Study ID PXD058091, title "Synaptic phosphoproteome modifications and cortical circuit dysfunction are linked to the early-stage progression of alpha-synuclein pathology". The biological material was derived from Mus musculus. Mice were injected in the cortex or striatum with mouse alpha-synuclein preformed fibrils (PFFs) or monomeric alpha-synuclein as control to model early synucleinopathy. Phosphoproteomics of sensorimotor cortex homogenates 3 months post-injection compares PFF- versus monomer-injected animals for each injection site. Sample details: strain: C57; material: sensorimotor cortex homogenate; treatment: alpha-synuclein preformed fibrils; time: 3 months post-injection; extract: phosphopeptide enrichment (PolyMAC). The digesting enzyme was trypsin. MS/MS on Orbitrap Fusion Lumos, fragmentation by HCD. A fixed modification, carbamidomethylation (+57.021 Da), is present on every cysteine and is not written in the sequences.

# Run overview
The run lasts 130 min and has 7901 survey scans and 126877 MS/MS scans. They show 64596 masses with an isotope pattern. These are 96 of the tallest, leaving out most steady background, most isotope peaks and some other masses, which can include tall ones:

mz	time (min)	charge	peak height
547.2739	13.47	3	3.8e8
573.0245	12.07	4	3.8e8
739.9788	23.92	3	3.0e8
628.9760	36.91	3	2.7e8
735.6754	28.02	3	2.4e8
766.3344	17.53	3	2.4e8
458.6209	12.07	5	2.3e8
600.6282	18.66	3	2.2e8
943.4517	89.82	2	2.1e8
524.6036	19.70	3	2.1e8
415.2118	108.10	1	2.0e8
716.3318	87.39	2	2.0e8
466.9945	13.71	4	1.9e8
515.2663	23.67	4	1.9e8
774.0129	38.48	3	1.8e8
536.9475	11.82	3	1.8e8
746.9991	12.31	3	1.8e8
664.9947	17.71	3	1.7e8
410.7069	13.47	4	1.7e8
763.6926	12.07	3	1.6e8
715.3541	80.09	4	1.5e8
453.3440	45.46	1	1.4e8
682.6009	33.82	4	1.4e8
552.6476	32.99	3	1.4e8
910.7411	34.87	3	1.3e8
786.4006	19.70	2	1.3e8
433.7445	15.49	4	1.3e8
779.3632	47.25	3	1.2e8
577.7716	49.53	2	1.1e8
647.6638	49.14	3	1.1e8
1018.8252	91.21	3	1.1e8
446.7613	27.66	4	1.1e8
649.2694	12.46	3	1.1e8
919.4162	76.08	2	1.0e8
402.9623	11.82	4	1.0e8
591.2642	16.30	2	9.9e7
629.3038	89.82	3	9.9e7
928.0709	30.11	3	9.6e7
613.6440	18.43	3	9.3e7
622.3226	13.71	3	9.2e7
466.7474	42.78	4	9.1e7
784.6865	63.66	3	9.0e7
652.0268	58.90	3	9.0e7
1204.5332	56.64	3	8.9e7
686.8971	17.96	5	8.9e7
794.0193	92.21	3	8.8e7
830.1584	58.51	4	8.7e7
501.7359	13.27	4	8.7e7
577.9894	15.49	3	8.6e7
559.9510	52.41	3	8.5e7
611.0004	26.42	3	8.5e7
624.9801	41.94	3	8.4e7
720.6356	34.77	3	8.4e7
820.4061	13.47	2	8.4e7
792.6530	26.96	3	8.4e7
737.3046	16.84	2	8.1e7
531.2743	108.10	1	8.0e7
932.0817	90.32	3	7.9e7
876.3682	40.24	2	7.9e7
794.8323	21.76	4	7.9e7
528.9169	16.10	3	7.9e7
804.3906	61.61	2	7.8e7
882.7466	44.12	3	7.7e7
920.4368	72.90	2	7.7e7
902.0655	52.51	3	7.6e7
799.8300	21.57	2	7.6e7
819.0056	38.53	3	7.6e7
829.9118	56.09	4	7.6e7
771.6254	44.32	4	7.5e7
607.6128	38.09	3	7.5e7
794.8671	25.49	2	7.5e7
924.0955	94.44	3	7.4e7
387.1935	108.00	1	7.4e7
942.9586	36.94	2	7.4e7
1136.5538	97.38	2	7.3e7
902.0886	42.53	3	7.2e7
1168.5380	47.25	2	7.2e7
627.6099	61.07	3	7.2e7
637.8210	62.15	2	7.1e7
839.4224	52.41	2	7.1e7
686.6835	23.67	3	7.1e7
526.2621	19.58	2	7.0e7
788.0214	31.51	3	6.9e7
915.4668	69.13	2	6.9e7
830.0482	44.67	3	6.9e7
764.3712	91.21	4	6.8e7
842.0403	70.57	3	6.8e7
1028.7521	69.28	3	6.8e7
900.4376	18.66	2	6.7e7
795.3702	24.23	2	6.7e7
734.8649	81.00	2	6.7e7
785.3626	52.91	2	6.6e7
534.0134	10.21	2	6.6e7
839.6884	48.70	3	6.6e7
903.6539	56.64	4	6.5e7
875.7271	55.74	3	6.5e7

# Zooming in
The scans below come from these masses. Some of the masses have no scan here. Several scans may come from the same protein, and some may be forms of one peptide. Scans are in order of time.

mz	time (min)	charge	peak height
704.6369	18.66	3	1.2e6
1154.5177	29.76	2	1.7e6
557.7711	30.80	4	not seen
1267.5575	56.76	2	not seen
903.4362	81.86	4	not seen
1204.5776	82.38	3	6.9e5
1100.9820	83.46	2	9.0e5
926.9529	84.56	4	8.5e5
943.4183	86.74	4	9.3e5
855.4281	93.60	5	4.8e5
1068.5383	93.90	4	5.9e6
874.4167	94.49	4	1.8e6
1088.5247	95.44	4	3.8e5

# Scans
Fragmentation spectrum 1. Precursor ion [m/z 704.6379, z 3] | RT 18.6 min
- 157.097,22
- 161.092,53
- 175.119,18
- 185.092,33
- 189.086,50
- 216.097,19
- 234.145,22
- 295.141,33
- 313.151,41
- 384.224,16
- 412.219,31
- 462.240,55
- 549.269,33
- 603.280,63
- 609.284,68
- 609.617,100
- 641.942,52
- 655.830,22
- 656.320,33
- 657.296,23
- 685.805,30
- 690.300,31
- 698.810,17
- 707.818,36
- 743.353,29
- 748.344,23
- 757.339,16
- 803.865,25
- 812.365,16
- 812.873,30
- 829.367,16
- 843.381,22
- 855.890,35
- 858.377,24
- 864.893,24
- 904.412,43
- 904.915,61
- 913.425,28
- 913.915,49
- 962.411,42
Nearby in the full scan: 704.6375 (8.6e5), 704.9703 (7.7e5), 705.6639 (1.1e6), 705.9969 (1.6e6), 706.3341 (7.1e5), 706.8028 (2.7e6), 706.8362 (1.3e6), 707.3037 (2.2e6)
Match: STPSQVTS(+79.97)EEKDGHSPMSK
Estimated confidence: highly likely
Other possibilities: STPSQVT(+79.97)SEEKDGHSPMSK [less likely]
Too few site-determining ions to place the modification firmly.
Ions assigned, taking the likeliest candidate: 161.09: a2; 189.09: b2; 234.15: y2; 295.14: int PSQ-H2O; 313.15: int PSQ; 412.22: int PSQV; 462.24: y4; 549.27: y5; 641.94: y17^3; 657.30: y12-H3PO4^2; 707.82: y13-H3PO4^2; 743.35: y7; 858.38: y8; 864.89: y16-H3PO4^2; 913.43: y17-H3PO4^2; 962.41: y17^2

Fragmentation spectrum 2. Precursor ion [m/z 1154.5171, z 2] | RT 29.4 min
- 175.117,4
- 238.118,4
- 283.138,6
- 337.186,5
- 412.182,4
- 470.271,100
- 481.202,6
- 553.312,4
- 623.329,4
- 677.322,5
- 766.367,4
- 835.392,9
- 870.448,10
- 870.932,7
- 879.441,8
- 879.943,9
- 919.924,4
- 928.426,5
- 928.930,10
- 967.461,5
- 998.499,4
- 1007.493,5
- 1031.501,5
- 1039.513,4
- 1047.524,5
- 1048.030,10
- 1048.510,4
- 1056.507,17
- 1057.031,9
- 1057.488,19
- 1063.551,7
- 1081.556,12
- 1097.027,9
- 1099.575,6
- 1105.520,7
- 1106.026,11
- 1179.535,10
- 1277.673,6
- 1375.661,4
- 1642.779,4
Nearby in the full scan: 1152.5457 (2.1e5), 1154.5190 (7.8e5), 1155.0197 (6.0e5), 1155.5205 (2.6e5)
Match: VPSAPGQES(+79.97)PVPDTKST(+79.97)PPTR
Estimated confidence: more likely than not
Other possibilities: none close
Ions assigned: 175.12: y1; 283.14: int PGQ; 337.19: b4-H2O; 412.18: int PGQE; 470.27: y4; 553.31: y5-H3PO4; 766.37: b8; 835.39: b9-H3PO4; 928.43: y17-H3PO4^2; 928.93: y17-H3PO4^2 13C; 967.46: y8; 1031.50: b11-H3PO4; 1081.56: y10-H3PO4; 1105.52: precursor-H3PO4^2; 1106.03: precursor-H3PO4^2 13C; 1179.54: y10; 1277.67: y12-H3PO4; 1375.66: y12

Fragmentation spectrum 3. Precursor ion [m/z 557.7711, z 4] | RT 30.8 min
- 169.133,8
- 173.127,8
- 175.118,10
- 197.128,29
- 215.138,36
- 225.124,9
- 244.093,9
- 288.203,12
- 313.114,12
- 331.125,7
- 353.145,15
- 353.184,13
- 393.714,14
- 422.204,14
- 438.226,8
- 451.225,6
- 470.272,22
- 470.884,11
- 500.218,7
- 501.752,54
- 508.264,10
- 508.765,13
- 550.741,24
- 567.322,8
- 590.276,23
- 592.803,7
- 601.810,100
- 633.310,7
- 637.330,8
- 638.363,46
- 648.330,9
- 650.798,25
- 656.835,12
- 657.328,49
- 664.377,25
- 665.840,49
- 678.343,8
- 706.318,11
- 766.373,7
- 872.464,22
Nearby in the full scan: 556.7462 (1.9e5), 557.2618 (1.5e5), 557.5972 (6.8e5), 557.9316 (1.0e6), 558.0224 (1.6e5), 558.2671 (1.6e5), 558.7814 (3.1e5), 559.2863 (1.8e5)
Match: VPSAPGQESPVPDTKST(+79.97)PPTR
Estimated confidence: about even
Other possibilities: VPSAPGQESPVPDTKS(+79.97)TPPTR [less likely]; VPSAPGQESPVPDT(+79.97)KSTPPTR [less likely]
Too few site-determining ions to place the modification firmly.
Ions assigned, taking the likeliest candidate: 169.13: a2; 175.12: y1; 197.13: b2; 470.27: y4; 590.28: y10^2; 637.33: b7; 766.37: b8

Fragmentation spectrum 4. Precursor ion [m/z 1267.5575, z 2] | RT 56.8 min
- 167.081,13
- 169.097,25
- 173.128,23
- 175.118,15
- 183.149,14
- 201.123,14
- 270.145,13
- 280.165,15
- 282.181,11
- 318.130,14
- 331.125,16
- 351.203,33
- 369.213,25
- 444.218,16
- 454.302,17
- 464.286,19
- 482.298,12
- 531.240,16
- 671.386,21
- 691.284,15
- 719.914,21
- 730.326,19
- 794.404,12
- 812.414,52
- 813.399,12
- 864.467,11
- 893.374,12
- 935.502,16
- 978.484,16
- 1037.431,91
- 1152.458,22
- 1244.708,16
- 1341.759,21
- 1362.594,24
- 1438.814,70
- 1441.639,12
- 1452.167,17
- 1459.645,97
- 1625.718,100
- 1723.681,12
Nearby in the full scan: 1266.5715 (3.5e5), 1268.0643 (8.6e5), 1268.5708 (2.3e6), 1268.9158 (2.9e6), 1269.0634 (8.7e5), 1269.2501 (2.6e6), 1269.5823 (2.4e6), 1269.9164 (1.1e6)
Match: APISLSQDPS(+79.97)PPLNGSTTSCGPDR
Estimated confidence: highly likely
Other possibilities: none close
Ions assigned: 169.10: b2; 175.12: y1; 282.18: b3; 331.13: int SQD; 351.20: b4-H2O; 369.21: b4; 444.22: y4; 454.30: a5; 464.29: b5-H2O; 482.30: b5; 691.28: y6; 794.40: b8-H2O; 812.41: b8; 893.37: y8; 978.48: b10-H3PO4; 1037.43: y10; 1441.64: y14-NH3

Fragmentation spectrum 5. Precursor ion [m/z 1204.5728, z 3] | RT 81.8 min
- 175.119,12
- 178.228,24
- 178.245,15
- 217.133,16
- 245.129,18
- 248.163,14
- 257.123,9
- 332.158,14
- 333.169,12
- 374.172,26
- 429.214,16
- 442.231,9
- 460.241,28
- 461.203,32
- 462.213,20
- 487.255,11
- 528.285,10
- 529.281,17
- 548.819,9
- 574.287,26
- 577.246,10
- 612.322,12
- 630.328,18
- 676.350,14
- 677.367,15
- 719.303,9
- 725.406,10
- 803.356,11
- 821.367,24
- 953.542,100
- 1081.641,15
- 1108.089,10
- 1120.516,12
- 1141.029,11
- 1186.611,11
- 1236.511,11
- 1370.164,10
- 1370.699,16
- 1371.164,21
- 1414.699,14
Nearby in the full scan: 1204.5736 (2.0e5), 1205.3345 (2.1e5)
Match: SPFEIISPPASPPEMTGQRVPSAPGQES(+79.97)PVPDTK with an M+1 precursor
Estimated confidence: about even
Other possibilities: none close
Ions assigned: 248.16: y2; 332.16: b3; 442.23: y4-H2O; 460.24: y4; 461.20: b4; 574.29: b5; 1370.16: y27-H3PO4^2

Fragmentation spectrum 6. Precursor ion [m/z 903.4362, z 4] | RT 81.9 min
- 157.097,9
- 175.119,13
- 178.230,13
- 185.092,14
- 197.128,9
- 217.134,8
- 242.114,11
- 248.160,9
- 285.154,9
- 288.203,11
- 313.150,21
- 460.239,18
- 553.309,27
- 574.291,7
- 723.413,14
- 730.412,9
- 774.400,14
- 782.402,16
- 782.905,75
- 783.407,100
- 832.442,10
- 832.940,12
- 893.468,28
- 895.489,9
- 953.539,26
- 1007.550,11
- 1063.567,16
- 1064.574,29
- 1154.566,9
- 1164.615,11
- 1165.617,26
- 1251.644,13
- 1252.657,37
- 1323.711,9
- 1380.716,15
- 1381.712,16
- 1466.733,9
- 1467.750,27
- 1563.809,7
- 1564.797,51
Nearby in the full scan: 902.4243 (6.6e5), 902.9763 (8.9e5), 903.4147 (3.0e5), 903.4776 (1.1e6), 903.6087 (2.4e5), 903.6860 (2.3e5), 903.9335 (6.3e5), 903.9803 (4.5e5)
Match: SPFEIISPPAS(+79.97)PPEMTGQRVPSAPGQESPVPDTK
Estimated confidence: about even
Other possibilities: none close
Ions assigned: 157.10: a2; 185.09: b2; 248.16: y2; 460.24: y4; 574.29: b5; 774.40: b7; 832.94: y16^2; 1154.57: y11

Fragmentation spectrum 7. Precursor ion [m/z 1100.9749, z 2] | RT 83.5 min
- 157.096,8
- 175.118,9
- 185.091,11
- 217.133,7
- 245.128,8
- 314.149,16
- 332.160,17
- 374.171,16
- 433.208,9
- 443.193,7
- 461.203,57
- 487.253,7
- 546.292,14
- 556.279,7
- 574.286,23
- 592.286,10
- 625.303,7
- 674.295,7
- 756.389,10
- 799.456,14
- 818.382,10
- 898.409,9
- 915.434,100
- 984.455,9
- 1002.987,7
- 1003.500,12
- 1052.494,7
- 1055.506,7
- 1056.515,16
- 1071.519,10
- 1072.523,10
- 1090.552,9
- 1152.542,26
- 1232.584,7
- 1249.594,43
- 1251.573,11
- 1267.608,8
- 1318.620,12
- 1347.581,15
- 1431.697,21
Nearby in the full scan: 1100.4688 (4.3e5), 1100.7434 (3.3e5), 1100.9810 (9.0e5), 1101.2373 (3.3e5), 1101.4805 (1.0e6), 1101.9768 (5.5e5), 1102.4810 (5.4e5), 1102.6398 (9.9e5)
Match: SPFEIIS(+79.97)PPAS(+79.97)PPEMTGQR
Estimated confidence: almost certain
Other possibilities: none close
Ions assigned: 157.10: a2; 175.12: y1; 185.09: b2; 217.13: int PF-CO; 245.13: int PF; 314.15: b3-H2O; 332.16: b3; 374.17: int PFE; 433.21: a4; 443.19: b4-H2O; 461.20: b4; 487.25: int PFEI; 546.29: a5; 556.28: b5-H2O; 574.29: b5; 592.29: y5; 625.30: y12-H3PO4^2; 674.30: y12^2; 756.39: b7-H3PO4; 818.38: y7; 898.41: y8-NH3; 915.43: y8; 984.46: y9-H3PO4; 1152.54: y11-H3PO4; 1249.59: y12-H3PO4; 1347.58: y12

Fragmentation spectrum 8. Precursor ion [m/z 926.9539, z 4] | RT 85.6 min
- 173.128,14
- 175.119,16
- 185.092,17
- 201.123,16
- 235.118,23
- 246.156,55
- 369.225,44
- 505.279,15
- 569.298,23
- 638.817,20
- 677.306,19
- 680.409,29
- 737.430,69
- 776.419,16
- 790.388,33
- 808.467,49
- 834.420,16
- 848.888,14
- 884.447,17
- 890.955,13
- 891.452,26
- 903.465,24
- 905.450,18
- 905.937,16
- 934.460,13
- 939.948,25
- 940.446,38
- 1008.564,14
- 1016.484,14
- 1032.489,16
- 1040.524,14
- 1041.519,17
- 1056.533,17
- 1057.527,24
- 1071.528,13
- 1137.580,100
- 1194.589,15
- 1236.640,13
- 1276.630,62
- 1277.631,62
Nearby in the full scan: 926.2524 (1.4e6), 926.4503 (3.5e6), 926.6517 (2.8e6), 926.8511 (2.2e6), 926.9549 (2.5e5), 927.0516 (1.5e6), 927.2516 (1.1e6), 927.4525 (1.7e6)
Match: S(+79.97)AEKELSSAVSPPNLHSDTPTFSYASLAGPTIPPR
Estimated confidence: less likely
Other possibilities: SAEKELSSAVS(+79.97)PPNLHSDTPTFSYASLAGPTIPPR [less likely]; SAEKELS(+79.97)SAVSPPNLHSDTPTFSYASLAGPTIPPR [less likely]; SAEKELSS(+79.97)AVSPPNLHSDTPTFSYASLAGPTIPPR [less likely]
Too few site-determining ions to place the modification firmly.
Ions assigned, taking the likeliest candidate: 175.12: y1; 369.23: y3; 680.41: y6; 737.43: y7; 808.47: y8; 1071.53: b11-H3PO4

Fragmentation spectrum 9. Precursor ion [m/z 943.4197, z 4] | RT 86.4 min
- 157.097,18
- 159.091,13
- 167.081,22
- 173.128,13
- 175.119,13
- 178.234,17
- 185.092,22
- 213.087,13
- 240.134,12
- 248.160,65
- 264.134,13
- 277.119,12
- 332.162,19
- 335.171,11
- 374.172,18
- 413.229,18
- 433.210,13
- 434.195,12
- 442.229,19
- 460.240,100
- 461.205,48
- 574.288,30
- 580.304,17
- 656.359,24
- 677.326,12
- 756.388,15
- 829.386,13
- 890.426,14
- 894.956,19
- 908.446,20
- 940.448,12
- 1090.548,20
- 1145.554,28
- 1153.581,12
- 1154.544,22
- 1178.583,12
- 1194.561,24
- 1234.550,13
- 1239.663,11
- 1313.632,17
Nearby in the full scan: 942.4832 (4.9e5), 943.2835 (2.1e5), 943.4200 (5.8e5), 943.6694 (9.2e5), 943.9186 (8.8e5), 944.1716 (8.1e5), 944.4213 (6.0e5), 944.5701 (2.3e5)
Compared with scan 7, the neutral mass is about 1569.71 Da heavier. Shared peaks include that scan's b2, b3, b4 and b5.
Match: SPFEIIS(+79.97)PPAS(+79.97)PPEMTGQRVPSAPGQES(+79.97)PVPDTK
Estimated confidence: more likely than not
Other possibilities: SPFEIIS(+79.97)PPASPPEMTGQRVPS(+79.97)APGQES(+79.97)PVPDTK [less likely]
Too few site-determining ions to place the modification firmly.
Ions assigned, taking the likeliest candidate: 157.10: a2; 167.08: b2-H2O; 185.09: b2; 213.09: int PD; 248.16: y2; 277.12: int FE; 332.16: b3; 374.17: int PFE; 433.21: a4; 442.23: y4-H2O; 460.24: y4; 461.21: b4; 574.29: b5; 656.36: y6; 756.39: b7-H3PO4; 1145.55: y22-H3PO4^2; 1194.56: y22^2; 1234.55: y11

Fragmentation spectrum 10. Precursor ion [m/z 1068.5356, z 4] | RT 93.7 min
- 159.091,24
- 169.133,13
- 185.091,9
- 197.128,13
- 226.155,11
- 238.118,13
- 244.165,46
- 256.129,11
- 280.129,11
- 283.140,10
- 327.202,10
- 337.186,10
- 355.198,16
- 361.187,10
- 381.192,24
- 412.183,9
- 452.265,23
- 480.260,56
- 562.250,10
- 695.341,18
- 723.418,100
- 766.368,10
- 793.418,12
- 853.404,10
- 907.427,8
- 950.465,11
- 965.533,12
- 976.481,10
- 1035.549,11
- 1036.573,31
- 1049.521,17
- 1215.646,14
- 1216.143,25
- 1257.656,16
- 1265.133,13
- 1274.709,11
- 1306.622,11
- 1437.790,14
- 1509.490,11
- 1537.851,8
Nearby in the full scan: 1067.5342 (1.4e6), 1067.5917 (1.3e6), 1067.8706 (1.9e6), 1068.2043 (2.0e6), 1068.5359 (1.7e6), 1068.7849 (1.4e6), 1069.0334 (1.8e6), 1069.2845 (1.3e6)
Match: VPSAPGQESPVPDTKSTPPTRNEPTT(+79.97)PSWLAEIPPWVPK
Estimated confidence: less likely
Other possibilities: VPSAPGQESPVPDTKST(+79.97)PPTRNEPTTPSWLAEIPPWVPK [less likely]; VPSAPGQESPVPDTKS(+79.97)TPPTRNEPTTPSWLAEIPPWVPK [less likely]; VPSAPGQESPVPDTKSTPPTRNEPTTPS(+79.97)WLAEIPPWVPK [less likely]
Too few site-determining ions to place the modification firmly.
Ions assigned, taking the likeliest candidate: 159.09: Imm-W; 169.13: a2; 185.09: int PS; 197.13: b2; 226.16: y2-H2O; 238.12: int PSA-H2O; 244.17: y2; 256.13: int PSA; 283.14: int PGQ; 327.20: a4; 337.19: b4-H2O; 355.20: b4; 381.19: int PPW; 412.18: int PGQE; 480.26: int PPWV; 695.34: int PPTRNE; 723.42: y6; 766.37: b8; 853.40: b9; 950.47: b10; 965.53: y8; 1036.57: y9; 1049.52: b11

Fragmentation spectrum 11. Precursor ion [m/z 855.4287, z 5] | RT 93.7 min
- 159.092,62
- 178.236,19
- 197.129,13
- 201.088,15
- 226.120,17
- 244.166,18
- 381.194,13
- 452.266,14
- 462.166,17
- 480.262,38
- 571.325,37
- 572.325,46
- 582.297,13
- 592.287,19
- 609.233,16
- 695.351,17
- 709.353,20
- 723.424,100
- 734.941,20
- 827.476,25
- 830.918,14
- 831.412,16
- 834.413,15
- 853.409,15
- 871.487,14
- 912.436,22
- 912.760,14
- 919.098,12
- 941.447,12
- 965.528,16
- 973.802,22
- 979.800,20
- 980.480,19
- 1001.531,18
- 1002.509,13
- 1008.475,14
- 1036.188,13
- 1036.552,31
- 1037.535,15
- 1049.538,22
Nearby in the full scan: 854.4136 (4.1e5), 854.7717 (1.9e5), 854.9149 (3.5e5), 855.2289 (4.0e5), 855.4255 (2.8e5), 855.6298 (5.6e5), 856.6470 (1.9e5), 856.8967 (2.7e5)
Match: VPSAPGQESPVPDTKST(+79.97)PPTRNEPTTPSWLAEIPPWVPK with an M+2 precursor
Estimated confidence: less likely
Other possibilities: VPSAPGQESPVPDTKSTPPTRNEPTT(+79.97)PSWLAEIPPWVPK with an M+2 precursor [less likely]; VPSAPGQESPVPDTKS(+79.97)TPPTRNEPTTPSWLAEIPPWVPK with an M+2 precursor [less likely]; VPSAPGQESPVPDT(+79.97)KSTPPTRNEPTTPSWLAEIPPWVPK with an M+2 precursor [less likely]
Too few site-determining ions to place the modification firmly.
Ions assigned, taking the likeliest candidate: 159.09: Imm-W; 197.13: b2; 226.12: int APG; 244.17: y2; 381.19: int PPW; 452.27: int PPTR; 480.26: int PPWV; 695.35: int PPTRNE; 723.42: y6; 830.92: b17-H3PO4^2; 831.41: b17-H3PO4^2 13C; 853.41: b9; 1049.54: b11

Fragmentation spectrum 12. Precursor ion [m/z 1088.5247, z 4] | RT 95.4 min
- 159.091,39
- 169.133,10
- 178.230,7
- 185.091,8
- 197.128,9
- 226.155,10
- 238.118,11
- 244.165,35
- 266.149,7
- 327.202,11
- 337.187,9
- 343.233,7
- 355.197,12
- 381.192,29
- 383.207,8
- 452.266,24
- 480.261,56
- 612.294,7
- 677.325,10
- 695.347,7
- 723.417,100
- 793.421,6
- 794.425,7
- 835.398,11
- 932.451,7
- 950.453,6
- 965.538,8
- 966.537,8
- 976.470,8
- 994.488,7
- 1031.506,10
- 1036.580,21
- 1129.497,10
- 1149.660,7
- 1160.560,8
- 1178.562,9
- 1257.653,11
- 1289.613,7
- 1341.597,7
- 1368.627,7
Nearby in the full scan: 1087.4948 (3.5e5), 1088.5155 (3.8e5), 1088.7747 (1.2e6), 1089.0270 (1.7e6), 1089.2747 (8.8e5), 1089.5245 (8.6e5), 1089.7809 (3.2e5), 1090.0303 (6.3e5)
Match: VPSAPGQES(+79.97)PVPDTKSTPPTRNEPTT(+79.97)PSWLAEIPPWVPK
Estimated confidence: less likely
Other possibilities: VPSAPGQESPVPDTKST(+79.97)PPTRNEPTT(+79.97)PSWLAEIPPWVPK [less likely]; VPSAPGQES(+79.97)PVPDTKST(+79.97)PPTRNEPTTPSWLAEIPPWVPK [less likely]; VPSAPGQES(+79.97)PVPDTKSTPPTRNEPTTPS(+79.97)WLAEIPPWVPK [less likely]
Too few site-determining ions to place the modification firmly.
Ions assigned, taking the likeliest candidate: 159.09: Imm-W; 169.13: a2; 185.09: int PS; 197.13: b2; 226.16: y2-H2O; 244.17: y2; 266.15: b3-H2O; 327.20: a4; 337.19: b4-H2O; 343.23: y3; 355.20: b4; 381.19: int PPW; 383.21: int PWV; 480.26: int PPWV; 695.35: int PPTRNE; 723.42: y6; 835.40: b9-H3PO4; 932.45: b10-H3PO4; 965.54: y8; 966.54: y8 13C; 1031.51: b11-H3PO4; 1036.58: y9; 1129.50: b11; 1149.66: y10

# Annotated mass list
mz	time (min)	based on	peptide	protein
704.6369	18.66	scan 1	STPSQVTS(+79.97)EEKDGHSPMSK (site uncertain)	Map1a
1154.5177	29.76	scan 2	VPSAPGQES(+79.97)PVPDTKST(+79.97)PPTR (uncertain)	Map1a, if the peptide is right
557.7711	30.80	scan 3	VPSAPGQESPVPDTKST(+79.97)PPTR (site uncertain)	Map1a
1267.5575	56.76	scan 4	APISLSQDPS(+79.97)PPLNGSTTSCGPDR	Map1a
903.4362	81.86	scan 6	SPFEIISPPAS(+79.97)PPEMTGQRVPSAPGQESPVPDTK (only a guess)	Map1a, if the peptide is right
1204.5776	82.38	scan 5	SPFEIISPPASPPEMTGQRVPSAPGQES(+79.97)PVPDTK with an M+1 precursor (uncertain)	Map1a, if the peptide is right
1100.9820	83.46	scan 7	SPFEIIS(+79.97)PPAS(+79.97)PPEMTGQR	Map1a
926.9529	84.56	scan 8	S(+79.97)AEKELSSAVSPPNLHSDTPTFSYASLAGPTIPPR (only a guess)	Map1a, if the peptide is right
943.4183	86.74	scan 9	SPFEIIS(+79.97)PPAS(+79.97)PPEMTGQRVPSAPGQES(+79.97)PVPDTK (uncertain)	Map1a, if the peptide is right
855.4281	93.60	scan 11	VPSAPGQESPVPDTKST(+79.97)PPTRNEPTTPSWLAEIPPWVPK with an M+2 precursor (only a guess)	Map1a, if the peptide is right
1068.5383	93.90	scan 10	VPSAPGQESPVPDTKSTPPTRNEPTT(+79.97)PSWLAEIPPWVPK (only a guess)	Map1a, if the peptide is right
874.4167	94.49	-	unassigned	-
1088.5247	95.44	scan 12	VPSAPGQES(+79.97)PVPDTKSTPPTRNEPTT(+79.97)PSWLAEIPPWVPK (only a guess)	Map1a, if the peptide is right

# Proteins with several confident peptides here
- Scans 1, 3, 4 and 7: 4 peptides of Microtubule-associated protein 1A (Map1a, Q9QYR6). These scans cover residues 1762-1801, 2039-2062 and 2623-2641 of its 2776 residues. Scans 2, 5, 6, 8, 9, 10, 11 and 12 may belong here too.